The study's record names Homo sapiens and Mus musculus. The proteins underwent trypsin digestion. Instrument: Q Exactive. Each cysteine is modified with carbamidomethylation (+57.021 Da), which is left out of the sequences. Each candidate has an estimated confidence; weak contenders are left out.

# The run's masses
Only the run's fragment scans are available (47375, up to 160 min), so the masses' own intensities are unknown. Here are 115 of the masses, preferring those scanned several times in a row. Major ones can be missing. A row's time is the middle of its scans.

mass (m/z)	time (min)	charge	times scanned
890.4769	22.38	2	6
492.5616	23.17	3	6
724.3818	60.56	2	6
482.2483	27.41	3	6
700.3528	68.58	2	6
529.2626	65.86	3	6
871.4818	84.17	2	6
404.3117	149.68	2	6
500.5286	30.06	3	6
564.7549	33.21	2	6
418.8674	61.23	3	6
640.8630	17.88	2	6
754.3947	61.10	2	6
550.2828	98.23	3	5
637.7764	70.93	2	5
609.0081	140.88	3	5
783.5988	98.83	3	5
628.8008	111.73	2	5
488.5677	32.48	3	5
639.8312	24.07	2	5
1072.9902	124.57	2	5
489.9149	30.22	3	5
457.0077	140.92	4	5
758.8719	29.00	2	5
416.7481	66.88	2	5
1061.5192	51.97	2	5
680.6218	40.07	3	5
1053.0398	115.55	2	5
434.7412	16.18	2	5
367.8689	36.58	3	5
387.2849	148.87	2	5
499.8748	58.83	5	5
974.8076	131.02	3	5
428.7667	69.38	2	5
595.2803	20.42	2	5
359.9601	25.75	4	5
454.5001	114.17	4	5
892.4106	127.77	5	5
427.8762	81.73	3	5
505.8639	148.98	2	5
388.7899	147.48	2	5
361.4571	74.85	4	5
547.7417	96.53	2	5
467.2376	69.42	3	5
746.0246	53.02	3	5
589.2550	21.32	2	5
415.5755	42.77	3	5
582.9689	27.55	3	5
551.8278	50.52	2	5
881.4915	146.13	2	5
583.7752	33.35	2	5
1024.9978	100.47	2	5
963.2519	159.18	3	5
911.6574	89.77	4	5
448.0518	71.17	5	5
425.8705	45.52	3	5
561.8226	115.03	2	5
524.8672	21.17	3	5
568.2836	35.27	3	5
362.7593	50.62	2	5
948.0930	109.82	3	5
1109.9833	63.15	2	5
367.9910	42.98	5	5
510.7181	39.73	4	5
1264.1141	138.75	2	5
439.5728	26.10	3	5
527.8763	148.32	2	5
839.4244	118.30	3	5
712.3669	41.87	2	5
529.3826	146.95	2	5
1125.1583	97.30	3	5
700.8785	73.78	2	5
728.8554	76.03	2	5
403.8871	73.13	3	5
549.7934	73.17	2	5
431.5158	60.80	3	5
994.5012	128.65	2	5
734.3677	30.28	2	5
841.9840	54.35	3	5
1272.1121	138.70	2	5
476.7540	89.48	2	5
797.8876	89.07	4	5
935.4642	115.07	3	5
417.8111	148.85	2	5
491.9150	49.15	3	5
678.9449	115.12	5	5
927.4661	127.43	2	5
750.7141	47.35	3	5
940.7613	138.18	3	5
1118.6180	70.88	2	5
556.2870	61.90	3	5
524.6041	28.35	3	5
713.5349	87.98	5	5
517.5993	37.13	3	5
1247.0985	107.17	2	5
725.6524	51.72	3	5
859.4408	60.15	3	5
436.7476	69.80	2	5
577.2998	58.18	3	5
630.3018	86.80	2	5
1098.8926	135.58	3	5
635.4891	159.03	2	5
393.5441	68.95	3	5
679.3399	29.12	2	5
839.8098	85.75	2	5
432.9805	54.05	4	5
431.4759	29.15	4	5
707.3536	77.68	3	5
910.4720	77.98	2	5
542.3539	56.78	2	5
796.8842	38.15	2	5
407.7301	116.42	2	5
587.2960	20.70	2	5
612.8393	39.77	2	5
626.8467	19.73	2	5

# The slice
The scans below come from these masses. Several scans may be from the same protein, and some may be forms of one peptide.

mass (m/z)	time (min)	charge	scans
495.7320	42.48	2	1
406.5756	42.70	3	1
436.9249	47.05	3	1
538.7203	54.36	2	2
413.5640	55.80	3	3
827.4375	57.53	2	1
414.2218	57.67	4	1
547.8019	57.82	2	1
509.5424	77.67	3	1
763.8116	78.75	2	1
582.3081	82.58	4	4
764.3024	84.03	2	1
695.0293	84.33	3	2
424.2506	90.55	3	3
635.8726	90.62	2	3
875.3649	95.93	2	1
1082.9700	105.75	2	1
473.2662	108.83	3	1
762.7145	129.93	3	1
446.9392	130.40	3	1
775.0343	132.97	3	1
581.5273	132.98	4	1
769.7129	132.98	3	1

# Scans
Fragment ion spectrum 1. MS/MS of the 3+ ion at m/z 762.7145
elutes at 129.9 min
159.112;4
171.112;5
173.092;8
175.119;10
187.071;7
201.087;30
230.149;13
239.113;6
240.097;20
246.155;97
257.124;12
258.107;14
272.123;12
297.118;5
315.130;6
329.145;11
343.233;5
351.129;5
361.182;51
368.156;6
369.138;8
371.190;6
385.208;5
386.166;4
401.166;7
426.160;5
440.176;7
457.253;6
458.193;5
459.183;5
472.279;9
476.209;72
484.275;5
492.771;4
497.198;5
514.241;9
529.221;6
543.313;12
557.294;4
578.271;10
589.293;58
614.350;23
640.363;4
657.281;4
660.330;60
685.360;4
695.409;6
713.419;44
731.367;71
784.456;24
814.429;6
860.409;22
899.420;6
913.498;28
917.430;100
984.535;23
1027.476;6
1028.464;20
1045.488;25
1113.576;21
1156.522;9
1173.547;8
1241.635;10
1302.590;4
Rank 1: TKLEAAVAEAEQQGEAALN[Deamidated]DAR - 0.99
Peak identities: y9 917.430 | y2 246.155 | y4 476.209 | y7 731.367 | y6 660.330 | y5 589.293 | y3 361.182 | b7 713.419 | internal EA 201.087 | b9 913.498 | y10 1045.488 | b8 784.456 | b10 984.535 | b6 614.350 | y8 860.409 | b11 1113.576 | internal EQ-H2O 240.097 | y10-NH3 1028.464 | internal EQ 258.107 | b2 230.149 | b5 543.313 | internal EAA 272.123 | internal QQ 257.124 | internal AEQ 329.145 | b12 1241.635 | y11-H2O²⁺ 578.271 | y1 175.119 | y10-H2O²⁺ 514.241 | y11-NH3 1156.522 | b4 472.279 | internal EA-CO 173.092 | y11 1173.547 | internal AEAE 401.166 | internal GE 187.071 | internal EQQ-H2O 368.156 | internal EAAV 371.190 | b9²⁺ 457.253 | y10-H2O 1027.476 | internal QGE 315.130 | b7-H2O 695.409 | y9-H2O 899.420 | internal LEAA 385.208 | b3 343.233 | y4-NH3 459.183 | internal QGE-H2O 297.118 | internal AV 171.112 | b10²⁺ 492.771 | b11²⁺ 557.294 | y12 1302.590 | internal EQQ 386.166

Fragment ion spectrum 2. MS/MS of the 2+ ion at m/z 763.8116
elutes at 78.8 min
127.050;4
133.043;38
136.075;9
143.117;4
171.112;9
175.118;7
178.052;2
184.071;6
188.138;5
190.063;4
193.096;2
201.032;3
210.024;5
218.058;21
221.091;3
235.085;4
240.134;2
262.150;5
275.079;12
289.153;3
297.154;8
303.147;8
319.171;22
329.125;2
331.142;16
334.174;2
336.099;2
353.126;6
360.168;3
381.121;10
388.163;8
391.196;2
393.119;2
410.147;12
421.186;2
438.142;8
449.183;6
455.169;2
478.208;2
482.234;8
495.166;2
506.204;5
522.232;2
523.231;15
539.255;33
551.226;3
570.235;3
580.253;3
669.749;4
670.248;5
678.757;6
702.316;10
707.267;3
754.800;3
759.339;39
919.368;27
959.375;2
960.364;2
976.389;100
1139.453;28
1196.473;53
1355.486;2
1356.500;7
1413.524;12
Rank 1: LNCSCLNGGTCDR - 0.75
Protein: Multiple epidermal growth factor-like domains protein 6 (Megf6, Q80V70, Mus musculus), if the peptide is right
Peak identities: b9 976.389 | imm C(cam) 133.043 | y10 1139.453 | b8 919.368 | y12 1413.524 | b3 388.163 | y1 175.118 | precursor-H2O²⁺ 754.800 | y4 551.226 | y10²⁺ 570.235 | y12²⁺ 707.267 | a3 360.168 | b9-NH3 959.375

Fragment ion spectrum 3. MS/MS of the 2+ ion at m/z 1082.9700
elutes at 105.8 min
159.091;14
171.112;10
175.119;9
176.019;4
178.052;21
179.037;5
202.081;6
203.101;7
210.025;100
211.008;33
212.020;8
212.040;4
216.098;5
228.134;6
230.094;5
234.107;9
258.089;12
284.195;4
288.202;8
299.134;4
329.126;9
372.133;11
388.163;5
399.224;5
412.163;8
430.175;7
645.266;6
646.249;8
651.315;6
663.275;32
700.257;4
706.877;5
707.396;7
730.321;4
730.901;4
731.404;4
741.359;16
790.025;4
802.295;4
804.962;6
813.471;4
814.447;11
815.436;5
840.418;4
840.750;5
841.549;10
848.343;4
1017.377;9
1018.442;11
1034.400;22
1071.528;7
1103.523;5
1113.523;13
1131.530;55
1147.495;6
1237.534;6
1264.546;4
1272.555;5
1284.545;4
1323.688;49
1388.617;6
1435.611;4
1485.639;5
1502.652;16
Rank 1: GLLDSEDCKLPCNPCATTN - 0.99
Peak identities: b10 1131.530 | y6 663.275 | y9 1034.400 | b13 1502.652 | b10-H2O 1113.523 | internal PCN 372.133 | b9 1018.442 | b2 171.112 | y2 234.107 | internal PCA 329.126 | y9-NH3 1017.377 | y6-NH3 646.249 | internal PCAT 430.175 | y6-H2O 645.266 | b12 1388.617 | y10 1147.495 | b4 399.224 | y2-H2O 216.098 | b13-NH3 1485.639 | internal PCNPCA 700.257 | y12 1435.611 | b7 730.321 | b3 284.195

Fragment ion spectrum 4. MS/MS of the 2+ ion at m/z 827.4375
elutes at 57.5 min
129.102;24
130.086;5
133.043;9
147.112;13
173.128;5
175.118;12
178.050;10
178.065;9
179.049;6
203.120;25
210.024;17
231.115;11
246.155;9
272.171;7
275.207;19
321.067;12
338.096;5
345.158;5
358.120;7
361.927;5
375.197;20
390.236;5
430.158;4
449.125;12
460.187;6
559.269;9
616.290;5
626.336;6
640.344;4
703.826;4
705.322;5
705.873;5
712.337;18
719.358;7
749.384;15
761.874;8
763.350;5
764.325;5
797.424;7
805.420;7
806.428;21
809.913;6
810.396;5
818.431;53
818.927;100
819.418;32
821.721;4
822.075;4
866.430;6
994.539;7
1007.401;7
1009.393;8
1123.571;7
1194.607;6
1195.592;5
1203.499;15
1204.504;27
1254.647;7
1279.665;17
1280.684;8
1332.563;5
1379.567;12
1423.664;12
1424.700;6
Rank 1: SRRPEPVQTLDEAR - 0.90
Protein: WD repeat domain-containing protein 83 (WDR83, Q9BRX9, Homo sapiens)
Peak identities: precursor-NH3²⁺ 818.927 | precursor-H2O²⁺ 818.431 | y3 375.197 | b11 1279.665 | y1 175.118 | y2 246.155 | y11 1254.647 | b7-NH3 805.420 | b5 626.336 | y12²⁺ 705.873 | b11²⁺ 640.344

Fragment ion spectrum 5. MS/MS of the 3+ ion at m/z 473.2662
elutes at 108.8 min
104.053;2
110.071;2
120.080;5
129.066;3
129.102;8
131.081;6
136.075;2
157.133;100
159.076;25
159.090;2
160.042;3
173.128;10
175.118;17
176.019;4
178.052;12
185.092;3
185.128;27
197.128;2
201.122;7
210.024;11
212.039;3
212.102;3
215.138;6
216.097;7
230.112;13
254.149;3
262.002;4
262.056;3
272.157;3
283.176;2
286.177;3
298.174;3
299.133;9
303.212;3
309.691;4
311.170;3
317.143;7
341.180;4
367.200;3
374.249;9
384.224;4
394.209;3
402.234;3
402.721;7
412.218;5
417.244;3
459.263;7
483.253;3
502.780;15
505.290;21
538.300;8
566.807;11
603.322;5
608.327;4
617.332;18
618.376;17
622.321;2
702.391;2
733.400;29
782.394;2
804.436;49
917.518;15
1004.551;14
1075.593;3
Rank 1: AITGASLADIMAKR - 0.99
Protein: Large ribosomal subunit protein eL24 (RPL24, P83731, Homo sapiens)
Peak identities: a2 157.133 | y7 804.436 | y6 733.400 | b2 185.128 | internal TG 159.076 | y4 505.290 | y12²⁺ 617.332 | y1 175.118 | y5 618.376 | y9²⁺ 502.780 | y8 917.518 | y9 1004.551 | internal TGA 230.112 | y11²⁺ 566.807 | internal SL-CO 173.128 | y3 374.249 | y10²⁺ 538.300 | y8²⁺ 459.263 | internal SL 201.122 | y7²⁺ 402.721 | internal GAS 216.097 | internal TGAS 317.143 | internal IT 215.138 | internal TG-CO 131.081 | y5²⁺ 309.691 | y12-H2O²⁺ 608.327 | b6-H2O 483.253 | internal GA 129.066 | y7-NH3²⁺ 394.209 | y6²⁺ 367.200 | y10 1075.593 | y2 303.212 | internal TGA-H2O 212.102 | b3 286.177 | internal IT-H2O 197.128 | b9-H2O 782.394 | imm M 104.053

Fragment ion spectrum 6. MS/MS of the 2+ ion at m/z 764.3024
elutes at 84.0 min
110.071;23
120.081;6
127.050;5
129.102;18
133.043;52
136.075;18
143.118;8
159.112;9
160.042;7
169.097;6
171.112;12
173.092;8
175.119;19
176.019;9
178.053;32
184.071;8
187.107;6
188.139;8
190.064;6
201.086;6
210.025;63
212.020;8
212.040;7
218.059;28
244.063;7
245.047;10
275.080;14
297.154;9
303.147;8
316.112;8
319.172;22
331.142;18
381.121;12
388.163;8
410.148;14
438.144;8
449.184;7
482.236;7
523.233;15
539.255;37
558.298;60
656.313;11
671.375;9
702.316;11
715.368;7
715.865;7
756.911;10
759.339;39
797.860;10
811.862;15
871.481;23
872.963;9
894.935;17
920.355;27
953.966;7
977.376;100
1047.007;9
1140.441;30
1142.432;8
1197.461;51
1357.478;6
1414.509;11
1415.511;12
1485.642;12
Rank 1: no confident match

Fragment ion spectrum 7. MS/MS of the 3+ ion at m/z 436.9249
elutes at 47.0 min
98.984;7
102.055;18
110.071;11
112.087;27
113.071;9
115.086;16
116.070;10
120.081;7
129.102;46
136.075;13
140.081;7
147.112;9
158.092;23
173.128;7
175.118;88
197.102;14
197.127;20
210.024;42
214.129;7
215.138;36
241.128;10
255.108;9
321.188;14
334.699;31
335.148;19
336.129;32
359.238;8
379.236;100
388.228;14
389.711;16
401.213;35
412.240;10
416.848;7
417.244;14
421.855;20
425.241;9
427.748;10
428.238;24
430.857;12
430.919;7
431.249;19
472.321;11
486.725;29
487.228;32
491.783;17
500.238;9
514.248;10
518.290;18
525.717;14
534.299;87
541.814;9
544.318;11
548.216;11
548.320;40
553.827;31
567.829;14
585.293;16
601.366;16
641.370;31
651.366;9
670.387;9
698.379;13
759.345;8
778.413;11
Rank 1: GRLNARPGVGGVR - 0.99
Protein: Polymerase delta-interacting protein 3 (POLDIP3, Q9BY77, Homo sapiens)
Peak identities: y1 175.118 | y11²⁺ 548.320 | y7 641.370 | b6²⁺ 334.699 | imm R-NH3 112.087 | y1-NH3 158.092 | precursor-NH3³⁺ 431.249 | b11²⁺ 518.290 | y10²⁺ 491.783 | b2-NH3 197.102 | y4 388.228 | b12²⁺ 567.829 | y7²⁺ 321.188 | y6 544.318 | b6-NH3 651.366 | b2 214.129 | precursor-H2O³⁺ 430.919

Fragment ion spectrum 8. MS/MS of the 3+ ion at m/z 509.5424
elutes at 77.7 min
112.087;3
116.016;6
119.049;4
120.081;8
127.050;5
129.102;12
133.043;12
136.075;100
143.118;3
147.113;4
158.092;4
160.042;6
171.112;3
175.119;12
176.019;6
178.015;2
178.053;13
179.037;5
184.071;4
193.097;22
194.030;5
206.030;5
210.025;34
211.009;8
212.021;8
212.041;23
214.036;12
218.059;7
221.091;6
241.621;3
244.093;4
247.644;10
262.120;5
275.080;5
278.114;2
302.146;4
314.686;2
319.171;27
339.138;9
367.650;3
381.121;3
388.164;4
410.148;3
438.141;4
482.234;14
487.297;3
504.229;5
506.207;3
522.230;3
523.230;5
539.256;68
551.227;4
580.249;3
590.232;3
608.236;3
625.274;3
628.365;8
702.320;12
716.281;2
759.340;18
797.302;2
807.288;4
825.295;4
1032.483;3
Rank 1: LNCSCLNGGTCDR - 0.90
Protein: Multiple epidermal growth factor-like domains protein 6 (Megf6, Q80V70, Mus musculus)
Peak identities: y1 175.119 | imm C(cam) 133.043 | y1-NH3 158.092 | y4 551.227 | b3 388.164 | y5 608.236 | y5-H2O 590.232 | imm R-NH3 112.087

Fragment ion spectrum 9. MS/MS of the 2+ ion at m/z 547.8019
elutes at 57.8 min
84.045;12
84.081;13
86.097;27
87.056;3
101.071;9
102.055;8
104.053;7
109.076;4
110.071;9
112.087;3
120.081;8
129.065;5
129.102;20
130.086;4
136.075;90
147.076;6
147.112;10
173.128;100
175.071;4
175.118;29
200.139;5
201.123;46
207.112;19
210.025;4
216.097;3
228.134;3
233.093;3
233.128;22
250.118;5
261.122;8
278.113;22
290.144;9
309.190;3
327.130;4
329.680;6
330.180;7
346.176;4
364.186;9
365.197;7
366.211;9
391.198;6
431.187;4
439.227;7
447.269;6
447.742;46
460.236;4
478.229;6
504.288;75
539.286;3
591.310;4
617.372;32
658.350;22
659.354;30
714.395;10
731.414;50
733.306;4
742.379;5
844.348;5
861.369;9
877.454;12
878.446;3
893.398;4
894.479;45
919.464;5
Rank 1: SLYNLGGSKR - 0.99
Protein: Keratin, type II cytoskeletal 5 (KRT5, P13647, Homo sapiens) (or a close relative), a common contaminant
Peak identities: a2 173.128 | imm Y 136.075 | y5 504.288 | y7 731.414 | y8²⁺ 447.742 | b2 201.123 | y8 894.479 | y6 617.372 | y1 175.118 | imm L/I 86.097 | internal YN 278.113 | imm K-NH3 84.081 | y8-NH3 877.454 | y7-NH3 714.395 | b3 364.186 | y7²⁺ 366.211 | y8-NH3²⁺ 439.227 | b4 478.229 | y4 447.269 | internal LYN 391.198 | internal NL-CO 200.139 | internal YN-CO 250.118 | b5 591.310 | b3-H2O 346.176 | internal NL 228.134 | imm N 87.056 | imm R-NH3 112.087 | precursor-NH3²⁺ 539.286 | y6²⁺ 309.190

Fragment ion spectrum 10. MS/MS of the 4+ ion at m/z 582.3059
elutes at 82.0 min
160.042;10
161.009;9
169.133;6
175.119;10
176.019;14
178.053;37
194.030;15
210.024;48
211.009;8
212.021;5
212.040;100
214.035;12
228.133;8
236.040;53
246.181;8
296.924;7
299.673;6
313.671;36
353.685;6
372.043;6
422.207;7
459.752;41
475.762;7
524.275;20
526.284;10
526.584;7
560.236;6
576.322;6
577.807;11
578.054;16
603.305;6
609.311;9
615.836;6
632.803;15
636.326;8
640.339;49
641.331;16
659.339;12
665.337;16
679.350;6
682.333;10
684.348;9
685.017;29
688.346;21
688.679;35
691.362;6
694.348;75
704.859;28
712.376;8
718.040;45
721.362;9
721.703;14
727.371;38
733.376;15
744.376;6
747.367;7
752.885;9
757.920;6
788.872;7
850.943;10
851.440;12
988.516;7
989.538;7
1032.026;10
Rank 1: SRRPEPVQTLDEARDGVSSVK - 0.99
Protein: WD repeat domain-containing protein 83 (WDR83, Q9BRX9, Homo sapiens)
Peak identities: b19³⁺ 694.348 | b11²⁺ 640.339 | y9²⁺ 459.752 | b20³⁺ 727.371 | b5²⁺ 313.671 | b12²⁺ 704.859 | y10²⁺ 524.275 | precursor-NH3⁴⁺ 578.054 | b18³⁺ 665.337 | y16²⁺ 13C 851.440 | precursor-H2O⁴⁺ 577.807 | b9²⁺ 526.284 | y16²⁺ 850.943 | b5-NH3 609.311 | y14²⁺ 752.885 | y2 246.181 | b17³⁺ 636.326 | b8²⁺ 475.762 | y7 691.362 | b16³⁺ 603.305 | b6-NH3²⁺ 353.685 | y14-NH3²⁺ 744.376

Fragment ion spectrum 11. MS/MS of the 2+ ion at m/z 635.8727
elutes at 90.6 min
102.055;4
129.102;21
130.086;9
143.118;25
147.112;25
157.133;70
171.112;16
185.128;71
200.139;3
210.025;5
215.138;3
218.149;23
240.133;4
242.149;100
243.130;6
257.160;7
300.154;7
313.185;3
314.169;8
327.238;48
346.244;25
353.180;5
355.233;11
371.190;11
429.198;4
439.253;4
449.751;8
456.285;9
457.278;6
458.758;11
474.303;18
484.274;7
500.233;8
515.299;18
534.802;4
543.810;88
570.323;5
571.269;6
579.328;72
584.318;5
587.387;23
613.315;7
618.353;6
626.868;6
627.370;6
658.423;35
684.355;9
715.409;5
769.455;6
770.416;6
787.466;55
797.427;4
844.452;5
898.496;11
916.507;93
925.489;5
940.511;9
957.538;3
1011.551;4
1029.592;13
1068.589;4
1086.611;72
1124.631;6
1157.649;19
Rank 1: LAGLEEALQKAK - 0.99
Peak identities: b3 242.149 | y8 916.507 | y10²⁺ 543.810 | y10 1086.611 | y11²⁺ 579.328 | b2 185.128 | a2 157.133 | y7 787.466 | a4 327.238 | y6 658.423 | y3 346.244 | y1 147.112 | internal GL-CO 143.118 | y5 587.387 | y2 218.149 | y1-H2O 129.102 | y11 1157.649 | y9²⁺ 515.299 | y4 474.303 | internal GL 171.112 | y9 1029.592 | b4 355.233 | internal AGLE 371.190 | y8²⁺ 458.758 | y8-H2O 898.496 | b7 684.355 | y1-NH3 130.086 | internal EAL 314.169 | y8-H2O²⁺ 449.751 | b6 613.315 | internal GLE 300.154 | internal QK 257.160 | b5 484.274 | b11 1124.631 | precursor-H2O²⁺ 13C 627.370 | y4-NH3 457.278 | precursor-H2O²⁺ 626.868 | y7-H2O 769.455 | y11-H2O²⁺ 570.323 | b9 925.489 | y10-H2O²⁺ 534.802 | imm E 102.055 | internal GLEE 429.198 | internal ALQ 313.185 | y2-H2O 200.139

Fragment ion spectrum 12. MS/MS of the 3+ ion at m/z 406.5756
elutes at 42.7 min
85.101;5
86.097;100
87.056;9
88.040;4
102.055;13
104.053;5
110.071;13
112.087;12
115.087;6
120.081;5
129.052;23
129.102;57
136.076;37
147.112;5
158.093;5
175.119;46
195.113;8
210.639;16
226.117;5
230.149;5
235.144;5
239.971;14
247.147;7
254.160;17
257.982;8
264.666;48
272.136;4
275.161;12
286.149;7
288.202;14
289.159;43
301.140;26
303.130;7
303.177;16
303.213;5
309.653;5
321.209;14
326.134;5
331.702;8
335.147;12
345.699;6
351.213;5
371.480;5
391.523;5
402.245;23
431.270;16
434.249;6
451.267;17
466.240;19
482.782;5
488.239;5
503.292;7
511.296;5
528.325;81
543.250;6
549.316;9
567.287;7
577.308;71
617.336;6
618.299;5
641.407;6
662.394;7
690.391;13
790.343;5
Rank 1: PRPPELPQKR - 0.99
Protein: WD repeat domain-containing protein 83 (WDR83, Q9BRX9, Homo sapiens)
Peak identities: imm L/I 86.097 | y4 528.325 | b5 577.308 | y4²⁺ 264.666 | y1 175.119 | b5²⁺ 289.159 | b2 254.160 | y3 431.270 | y5²⁺ 321.209 | b6 690.391 | imm E 102.055 | imm R-NH3 112.087 | a5 549.316 | internal PP 195.113 | a6 662.394 | y5 641.407 | b6²⁺ 345.699 | y4-NH3 511.296 | y8²⁺ 482.782 | y2 303.213 | b3 351.213 | internal PQ 226.117 | y1-NH3 158.093

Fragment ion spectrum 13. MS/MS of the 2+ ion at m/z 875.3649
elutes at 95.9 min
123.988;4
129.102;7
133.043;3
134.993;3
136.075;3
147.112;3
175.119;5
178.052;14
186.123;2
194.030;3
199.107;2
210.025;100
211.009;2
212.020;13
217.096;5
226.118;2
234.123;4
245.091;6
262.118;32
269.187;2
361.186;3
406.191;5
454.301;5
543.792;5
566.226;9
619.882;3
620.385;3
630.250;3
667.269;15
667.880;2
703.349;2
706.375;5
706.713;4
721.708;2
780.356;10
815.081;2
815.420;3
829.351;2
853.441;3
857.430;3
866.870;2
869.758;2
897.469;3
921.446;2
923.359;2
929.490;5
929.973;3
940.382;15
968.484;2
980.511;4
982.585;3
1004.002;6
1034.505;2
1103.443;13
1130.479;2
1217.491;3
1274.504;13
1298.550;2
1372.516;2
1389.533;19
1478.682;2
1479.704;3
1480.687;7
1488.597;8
Rank 1: FNVDGNYCLTCGSDK - 0.99
Protein: WD repeat domain-containing protein 83 (WDR83, Q9BRX9, Homo sapiens)
Peak identities: b2 262.118 | y12 1389.533 | y6 667.269 | y8 940.382 | y9 1103.443 | y11 1274.504 | y7 780.356 | y5 566.226 | y1-H2O 129.102 | b2-NH3 245.091 | y4 406.191 | a2 234.123 | imm Y 136.075 | y1 147.112 | b6-NH3 630.250 | b3 361.186 | imm C(cam) 133.043 | y10 1217.491 | y8-NH3 923.359 | y12-NH3 1372.516

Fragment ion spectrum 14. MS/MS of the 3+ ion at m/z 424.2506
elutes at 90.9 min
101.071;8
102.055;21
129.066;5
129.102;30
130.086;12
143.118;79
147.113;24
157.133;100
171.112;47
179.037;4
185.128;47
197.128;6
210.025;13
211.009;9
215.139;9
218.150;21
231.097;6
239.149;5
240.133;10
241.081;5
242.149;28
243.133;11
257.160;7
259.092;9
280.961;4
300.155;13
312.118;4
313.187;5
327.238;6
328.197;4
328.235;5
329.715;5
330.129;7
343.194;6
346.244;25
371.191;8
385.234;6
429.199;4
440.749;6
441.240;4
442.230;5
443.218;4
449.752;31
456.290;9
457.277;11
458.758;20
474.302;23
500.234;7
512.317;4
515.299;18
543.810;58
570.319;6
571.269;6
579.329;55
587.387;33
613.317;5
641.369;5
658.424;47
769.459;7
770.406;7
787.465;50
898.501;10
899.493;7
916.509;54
Same neutral mass as scan 11, at another charge and at about the same time. Recurring here: that scan's y5, y6, y7, y8, y8²⁺, y9²⁺, y10²⁺ and y11²⁺.
Rank 1: LAGLEEALQKAK - 0.99
Peak identities: a2 157.133 | internal GL-CO 143.118 | y10²⁺ 543.810 | y11²⁺ 579.329 | y8 916.509 | y7 787.465 | internal GL 171.112 | y6 658.424 | b2 185.128 | y5 587.387 | y8-H2O²⁺ 449.752 | y1-H2O 129.102 | b3 242.149 | y3 346.244 | y1 147.113 | y4 474.302 | y2 218.150 | imm E 102.055 | y8²⁺ 458.758 | y9²⁺ 515.299 | internal GLE 300.155 | y1-NH3 130.086 | internal LE 243.133 | y4-NH3 457.277 | y8-H2O 898.501 | internal EE 259.092 | y4-H2O 456.290 | internal LE-CO 215.139 | internal AGLE 371.191 | imm Q 101.071 | internal EEA 330.129 | internal QK 257.160 | y7-H2O 769.459 | internal EE-CO 231.097 | y11-H2O²⁺ 570.319 | y7-H2O²⁺ 385.234 | internal EE-H2O 241.081 | b6 613.317 | y6²⁺ 329.715 | y3-H2O 328.235 | internal ALQ 313.187 | internal AG 129.066 | internal EALQ 442.230 | internal EEA-H2O 312.118 | internal GLEE 429.199 | internal QKA 328.197

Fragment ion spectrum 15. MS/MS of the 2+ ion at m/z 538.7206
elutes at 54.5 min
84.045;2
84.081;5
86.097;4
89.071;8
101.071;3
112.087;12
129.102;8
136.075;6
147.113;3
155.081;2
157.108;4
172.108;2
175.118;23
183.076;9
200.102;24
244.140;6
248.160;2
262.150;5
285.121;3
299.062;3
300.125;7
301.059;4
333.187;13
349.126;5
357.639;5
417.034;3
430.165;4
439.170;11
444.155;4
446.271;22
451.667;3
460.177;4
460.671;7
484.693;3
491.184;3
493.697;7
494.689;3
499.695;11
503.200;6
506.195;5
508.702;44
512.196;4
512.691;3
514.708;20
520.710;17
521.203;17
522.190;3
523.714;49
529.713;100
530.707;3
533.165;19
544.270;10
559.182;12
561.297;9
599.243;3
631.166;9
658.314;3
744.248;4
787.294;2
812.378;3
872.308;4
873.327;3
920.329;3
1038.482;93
Rank 1: AQYDDIASR, carrying a calcium ion in place of two protons (+37.947 Da) at an undetermined site - 0.90
Peak identities: precursor-H2O²⁺ 529.713 | b2 200.102 | y1 175.118 | y4 446.271 | y3 333.187 | imm R-NH3 112.087 | y7²⁺ 439.170 | y5-NH3 544.270 | y5 561.297 | b2-NH3 183.076 | b5 631.166 | y2-H2O 244.140 | y8²⁺ 503.200 | imm Y 136.075 | y6²⁺ 357.639 | y6-NH3²⁺ 349.126 | y2 262.150 | b6 744.248 | y7-H2O²⁺ 430.165 | imm L/I 86.097 | y1-H2O 157.108 | y8-NH3²⁺ 494.689 | imm Q 101.071 | a2 172.108 | imm Q-NH3 84.045

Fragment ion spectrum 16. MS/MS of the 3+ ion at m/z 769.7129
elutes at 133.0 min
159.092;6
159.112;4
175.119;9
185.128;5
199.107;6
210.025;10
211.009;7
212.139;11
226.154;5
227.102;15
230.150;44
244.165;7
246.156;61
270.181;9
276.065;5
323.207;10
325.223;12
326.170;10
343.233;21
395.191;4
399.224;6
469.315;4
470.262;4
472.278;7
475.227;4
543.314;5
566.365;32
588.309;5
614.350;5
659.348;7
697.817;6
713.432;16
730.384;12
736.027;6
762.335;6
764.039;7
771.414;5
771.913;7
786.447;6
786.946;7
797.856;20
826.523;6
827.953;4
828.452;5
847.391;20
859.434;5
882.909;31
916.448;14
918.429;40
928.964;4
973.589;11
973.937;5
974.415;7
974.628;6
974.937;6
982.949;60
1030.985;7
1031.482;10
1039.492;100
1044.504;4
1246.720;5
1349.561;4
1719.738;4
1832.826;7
Against scan 1, this peptide measures about 21.00 Da heavier. Shared peaks include scan 1's b2, b3, b4, b5, b6, y1 and y2.
Rank 1: TKLEAAVAEAEQQGEAALNDAR with a sodium ion in place of a proton (+21.982 Da) (unlocalised) - 0.90
Peak identities: y20²⁺ 1039.492 | y2 246.156 | y19²⁺ 982.949 | b2 230.150 | y18²⁺ 918.429 | y17²⁺ 882.909 | b3 343.233 | y15²⁺ 797.856 | y16²⁺ 847.391 | y9 916.448 | b3-H2O 325.223 | y7 730.384 | b2-H2O 212.139 | b20²⁺ 1031.482 | y1 175.119 | b4 472.278 | y6 659.348 | precursor-NH3³⁺ 764.039 | y20-NH3²⁺ 1030.985 | y14²⁺ 762.335 | y21³⁺ 736.027 | y13²⁺ 697.817 | b5 543.314 | y5 588.309 | y19-H2O²⁺ 973.937 | b6 614.350 | y8 859.434 | internal AL 185.128 | y10 1044.504 | y4 475.227

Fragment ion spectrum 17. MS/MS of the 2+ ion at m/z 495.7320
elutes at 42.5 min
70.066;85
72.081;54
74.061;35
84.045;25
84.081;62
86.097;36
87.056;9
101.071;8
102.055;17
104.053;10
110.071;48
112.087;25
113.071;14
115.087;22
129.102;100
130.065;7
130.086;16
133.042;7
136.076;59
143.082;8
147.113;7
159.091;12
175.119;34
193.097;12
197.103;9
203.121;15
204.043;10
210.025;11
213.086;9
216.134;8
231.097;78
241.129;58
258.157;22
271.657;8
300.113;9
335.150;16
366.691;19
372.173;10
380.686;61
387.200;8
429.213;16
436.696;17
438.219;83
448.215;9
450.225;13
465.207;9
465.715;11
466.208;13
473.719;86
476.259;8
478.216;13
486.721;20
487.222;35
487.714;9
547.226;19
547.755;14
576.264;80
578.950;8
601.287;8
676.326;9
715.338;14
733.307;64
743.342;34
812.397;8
Rank 1: TRWCRPD - 0.98
Peak identities: imm P 70.066 | y2 231.097 | y5 733.307 | b5²⁺ 380.686 | b2-NH3 241.129 | precursor-NH3²⁺ 487.222 | a1 74.061 | b5-NH3 743.342 | imm R-NH3 112.087 | b2 258.157 | precursor-H2O²⁺ 486.721 | y4 547.226 | y6-NH3²⁺ 436.696 | b6²⁺ 429.213 | imm W 159.091 | b5-NH3²⁺ 372.173 | y2-H2O 213.086 | y3 387.200 | imm C(cam) 133.042

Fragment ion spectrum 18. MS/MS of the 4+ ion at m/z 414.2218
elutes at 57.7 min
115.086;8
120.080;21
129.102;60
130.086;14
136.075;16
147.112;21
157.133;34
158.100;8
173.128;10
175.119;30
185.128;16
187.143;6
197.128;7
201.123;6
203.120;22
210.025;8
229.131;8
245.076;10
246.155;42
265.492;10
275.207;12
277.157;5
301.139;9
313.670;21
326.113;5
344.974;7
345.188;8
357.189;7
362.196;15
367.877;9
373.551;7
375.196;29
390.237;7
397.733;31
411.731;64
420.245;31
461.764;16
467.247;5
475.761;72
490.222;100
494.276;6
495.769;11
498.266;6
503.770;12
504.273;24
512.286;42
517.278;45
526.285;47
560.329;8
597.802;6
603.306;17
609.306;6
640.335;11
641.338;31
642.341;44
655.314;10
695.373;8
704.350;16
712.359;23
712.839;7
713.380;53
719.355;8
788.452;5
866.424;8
Same neutral mass as scan 4, in a different charge state and at about the same time. The peaks in common include that scan's b11²⁺, y1, y2 and y3.
Rank 1: SRRPEPVQTLDEAR - 0.99
Protein: WD repeat domain-containing protein 83 (WDR83, Q9BRX9, Homo sapiens)
Peak identities: y4 490.222 | b8²⁺ 475.761 | b7²⁺ 411.731 | b9²⁺ 526.285 | b9-H2O²⁺ 517.278 | y2 246.155 | y1 175.119 | y3 375.196 | b5²⁺ 313.670 | y5 603.306 | y6 704.350 | b6²⁺ 362.196 | b11²⁺ 640.335 | internal DE 245.076 | y2-NH3 229.131 | y3-H2O 357.189 | internal PV 197.128 | b5-NH3 609.306 | b8-NH3²⁺ 467.247

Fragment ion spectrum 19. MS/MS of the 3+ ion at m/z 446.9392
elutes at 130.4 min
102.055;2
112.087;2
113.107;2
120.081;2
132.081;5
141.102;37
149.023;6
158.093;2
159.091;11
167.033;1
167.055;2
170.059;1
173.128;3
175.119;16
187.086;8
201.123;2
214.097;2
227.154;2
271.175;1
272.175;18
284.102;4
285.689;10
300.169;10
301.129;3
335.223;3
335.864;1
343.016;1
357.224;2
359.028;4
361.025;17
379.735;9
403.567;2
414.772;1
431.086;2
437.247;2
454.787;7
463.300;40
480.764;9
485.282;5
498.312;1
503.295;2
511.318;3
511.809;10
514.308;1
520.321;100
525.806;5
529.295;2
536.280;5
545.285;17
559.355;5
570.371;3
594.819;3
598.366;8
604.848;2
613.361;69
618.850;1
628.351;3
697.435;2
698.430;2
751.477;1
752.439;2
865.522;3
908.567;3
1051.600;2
Rank 1: LWNPLRGTLLR - 0.99
Protein: WD repeat domain-containing protein 83 (WDR83, Q9BRX9, Homo sapiens)
Peak identities: y9²⁺ 520.321 | y10²⁺ 613.361 | y8²⁺ 463.300 | a2 272.175 | y1 175.119 | imm W 159.091 | y9-NH3²⁺ 511.809 | b2 300.169 | y8-NH3²⁺ 454.787 | y5 559.355 | y9-H2O²⁺ 511.318 | internal WN 301.129 | y8-NH3 908.567 | imm R-NH3 112.087 | y10-NH3²⁺ 604.848 | y6-NH3 698.430 | b9 1051.600 | y1-NH3 158.093 | y2-NH3 271.175 | y7²⁺ 414.772

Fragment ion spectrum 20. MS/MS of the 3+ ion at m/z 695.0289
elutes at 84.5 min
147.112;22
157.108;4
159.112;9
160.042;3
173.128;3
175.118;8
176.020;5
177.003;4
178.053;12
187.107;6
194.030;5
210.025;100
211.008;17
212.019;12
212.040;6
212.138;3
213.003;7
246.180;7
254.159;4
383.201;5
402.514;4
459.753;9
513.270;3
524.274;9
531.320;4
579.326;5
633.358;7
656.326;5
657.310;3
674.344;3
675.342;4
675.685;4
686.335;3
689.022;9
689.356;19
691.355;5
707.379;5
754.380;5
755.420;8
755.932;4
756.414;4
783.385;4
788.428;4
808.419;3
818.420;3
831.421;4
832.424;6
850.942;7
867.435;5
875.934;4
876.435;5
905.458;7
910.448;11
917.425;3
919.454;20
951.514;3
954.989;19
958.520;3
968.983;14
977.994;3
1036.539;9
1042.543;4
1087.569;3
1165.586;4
Against scan 10, the neutral mass is about 243.13 Da lighter. Recurring here: that scan's y2, y7, y9²⁺, y10²⁺ and y16²⁺.
Rank 1: RPEPVQTLDEARDGVSSVK - 0.99
Protein: WD repeat domain-containing protein 83 (WDR83, Q9BRX9, Homo sapiens)
Peak identities: y1 147.112 | b17²⁺ 919.454 | y18-H2O²⁺ 954.989 | precursor-NH3³⁺ 689.356 | b18²⁺ 968.983 | b17-H2O²⁺ 910.448 | precursor-H2O³⁺ 689.022 | y9²⁺ 459.753 | b9 1036.539 | y10²⁺ 524.274 | internal VS-CO 159.112 | y16²⁺ 850.942 | y2 246.180 | b15²⁺ 832.424 | internal VS 187.107 | b3 383.201 | b16²⁺ 13C 876.435 | y7 691.355 | b16-NH3²⁺ 867.435 | b6 707.379 | b5 579.326 | b13²⁺ 754.380 | b10 1165.586 | b16²⁺ 875.934 | b2 254.159 | b7 808.419 | y7-NH3 674.344

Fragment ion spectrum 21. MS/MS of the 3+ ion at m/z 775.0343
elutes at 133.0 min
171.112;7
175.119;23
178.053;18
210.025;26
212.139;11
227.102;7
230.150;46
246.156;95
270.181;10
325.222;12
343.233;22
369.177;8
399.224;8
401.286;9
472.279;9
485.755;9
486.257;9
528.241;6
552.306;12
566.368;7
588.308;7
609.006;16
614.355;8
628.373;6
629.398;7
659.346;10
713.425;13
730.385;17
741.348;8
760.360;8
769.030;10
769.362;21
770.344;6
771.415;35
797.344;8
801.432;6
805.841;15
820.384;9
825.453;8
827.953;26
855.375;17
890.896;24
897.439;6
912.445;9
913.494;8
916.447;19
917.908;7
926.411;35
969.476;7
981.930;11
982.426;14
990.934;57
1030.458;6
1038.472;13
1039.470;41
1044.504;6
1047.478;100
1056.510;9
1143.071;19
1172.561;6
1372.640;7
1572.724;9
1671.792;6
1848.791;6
Compared with scan 16, this peptide measures about 15.96 Da heavier. Shared peaks include scan 16's b6, y1, y2, y5, y6, y7, y9 and y10. Moved by the same mass, divided by the ion's charge: that scan's b20²⁺ to 1039.470, y15²⁺ to 805.841, y16²⁺ to 855.375, y17²⁺ to 890.896, y18²⁺ to 926.411.
Rank 1: TKLEAAVAEAEQQGEAALNDAR plus a calcium ion in place of two protons (+37.947 Da), site not determined - 0.90
Peak identities: y20²⁺ 1047.478 | y2 246.156 | y19²⁺ 990.934 | b2 230.150 | b20²⁺ 1039.470 | y18²⁺ 926.411 | y17²⁺ 890.896 | y1 175.119 | b3 343.233 | precursor-NH3³⁺ 769.362 | y9 916.447 | y16²⁺ 855.375 | y7 730.385 | y15²⁺ 805.841 | y19-NH3²⁺ 982.426 | y20-H2O²⁺ 1038.472 | b7 713.425 | b3-H2O 325.222 | b2-H2O 212.139 | y19-H2O²⁺ 981.930 | precursor-H2O³⁺ 769.030 | y6 659.346 | b4 472.279 | b9 913.494 | y21³⁺ 741.348 | b6 614.355 | internal AV 171.112 | y5 588.308 | y18-NH3²⁺ 917.908 | y10 1044.504 | b20-H2O²⁺ 1030.458 | y11 1172.561

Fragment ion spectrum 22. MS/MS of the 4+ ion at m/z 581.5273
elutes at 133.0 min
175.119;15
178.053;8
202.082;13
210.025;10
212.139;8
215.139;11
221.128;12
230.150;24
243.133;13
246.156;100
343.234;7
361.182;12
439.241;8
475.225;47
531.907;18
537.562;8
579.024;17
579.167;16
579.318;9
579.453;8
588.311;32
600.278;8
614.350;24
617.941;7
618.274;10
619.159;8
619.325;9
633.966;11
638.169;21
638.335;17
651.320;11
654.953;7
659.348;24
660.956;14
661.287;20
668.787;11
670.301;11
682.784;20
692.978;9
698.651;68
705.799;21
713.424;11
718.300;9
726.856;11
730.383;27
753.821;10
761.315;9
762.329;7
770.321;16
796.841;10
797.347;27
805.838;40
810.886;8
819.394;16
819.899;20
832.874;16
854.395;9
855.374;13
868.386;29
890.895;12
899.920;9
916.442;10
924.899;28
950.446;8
Same neutral mass as scan 21, in a different charge state and at about the same time. Shared peaks include that scan's y2, y5, y6, y7, y9, y15²⁺, y16²⁺ and y17²⁺.
Rank 1: TKLEAAVAEAEQQGEAALNDAR and a calcium ion in place of two protons (+37.947 Da), position not fixed by the fragments - 0.90
Peak identities: y2 246.156 | y4 475.225 | y15²⁺ 805.838 | y5 588.311 | b17²⁺ 868.386 | y7 730.383 | y6 659.348 | b6 614.350 | b2 230.150 | y13²⁺ 705.799 | y14²⁺ 770.321 | b16²⁺ 832.874 | y1 175.119 | y16²⁺ 855.374 | internal LE 243.133 | y3 361.182 | y17²⁺ 890.895 | b7 713.424 | internal LE-CO 215.139 | y15-H2O²⁺ 796.841 | y9 916.442 | y14-H2O²⁺ 761.315 | b2-H2O 212.139 | b3 343.234

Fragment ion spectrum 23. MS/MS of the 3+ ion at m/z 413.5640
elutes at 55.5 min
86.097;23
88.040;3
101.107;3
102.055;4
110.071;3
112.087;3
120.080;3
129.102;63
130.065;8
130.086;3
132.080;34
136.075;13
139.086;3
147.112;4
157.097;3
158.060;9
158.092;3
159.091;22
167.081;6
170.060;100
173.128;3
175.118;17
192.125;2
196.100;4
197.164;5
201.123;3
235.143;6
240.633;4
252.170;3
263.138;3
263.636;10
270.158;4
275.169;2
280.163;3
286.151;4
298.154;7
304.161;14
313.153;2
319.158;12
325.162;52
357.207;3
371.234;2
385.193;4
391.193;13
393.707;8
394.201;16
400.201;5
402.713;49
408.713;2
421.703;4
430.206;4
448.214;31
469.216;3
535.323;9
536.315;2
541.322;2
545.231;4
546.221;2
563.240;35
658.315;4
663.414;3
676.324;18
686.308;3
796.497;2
Rank 1: TTKDEKFIQK isolated at M+1 - 0.50
Protein: Transcription initiation factor TFIID subunit 1-like (TAF1L, Q8IZX4, Homo sapiens), if the peptide is right
Peak identities: y1-H2O 129.102 | imm L/I 86.097 | y4 535.323 | y1 147.112 | imm E 102.055 | imm F 120.080 | b3-H2O²⁺ 157.097 | imm K 101.107 | y5 663.414 | y1-NH3 130.086 | imm D 88.040 | y2 275.169 | y3-NH3 371.234

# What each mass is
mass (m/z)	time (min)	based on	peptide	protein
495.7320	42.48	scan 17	TRWCRPD	-
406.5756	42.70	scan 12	PRPPELPQKR	WDR83
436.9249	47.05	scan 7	GRLNARPGVGGVR	POLDIP3
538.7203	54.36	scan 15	AQYDDIASR and a calcium ion in place of two protons (+37.947 Da), position not fixed by the fragments	-
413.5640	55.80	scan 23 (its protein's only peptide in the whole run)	TTKDEKFIQK isolated at M+1 (uncertain)	TAF1L, if the peptide is right (rests on one peptide)
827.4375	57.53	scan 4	SRRPEPVQTLDEAR	WDR83
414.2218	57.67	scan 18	SRRPEPVQTLDEAR	WDR83
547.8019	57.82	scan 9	SLYNLGGSKR	KRT5 of Homo sapiens (or a close relative), a contaminant
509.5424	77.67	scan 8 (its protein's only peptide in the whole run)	LNCSCLNGGTCDR	Megf6 (rests on one peptide)
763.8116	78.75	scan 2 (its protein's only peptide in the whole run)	LNCSCLNGGTCDR (uncertain)	Megf6, if the peptide is right (rests on one peptide)
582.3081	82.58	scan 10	SRRPEPVQTLDEARDGVSSVK	WDR83
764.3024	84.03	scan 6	not assigned	-
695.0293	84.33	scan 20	RPEPVQTLDEARDGVSSVK	WDR83
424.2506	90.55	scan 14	LAGLEEALQKAK	-
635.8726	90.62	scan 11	LAGLEEALQKAK	-
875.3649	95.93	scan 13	FNVDGNYCLTCGSDK	WDR83
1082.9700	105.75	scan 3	GLLDSEDCKLPCNPCATTN	-
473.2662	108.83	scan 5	AITGASLADIMAKR	RPL24
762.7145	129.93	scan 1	TKLEAAVAEAEQQGEAALN[Deamidated]DAR	-
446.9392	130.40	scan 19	LWNPLRGTLLR	WDR83
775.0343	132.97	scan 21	TKLEAAVAEAEQQGEAALNDAR, carrying a calcium ion in place of two protons (+37.947 Da) at an undetermined site	-
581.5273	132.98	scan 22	TKLEAAVAEAEQQGEAALNDAR and a calcium ion in place of two protons (+37.947 Da), position not fixed by the fragments	-
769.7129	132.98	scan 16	TKLEAAVAEAEQQGEAALNDAR plus a sodium ion in place of a proton (+21.982 Da), site not determined	-

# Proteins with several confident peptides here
- Scans 4, 10, 12, 13, 18, 19 and 20: 6 peptides of WD repeat domain-containing protein 83 (WDR83, Q9BRX9, Homo sapiens). These scans cover residues 8-17, 33-47, 51-61 and 140-160 of its 315 residues.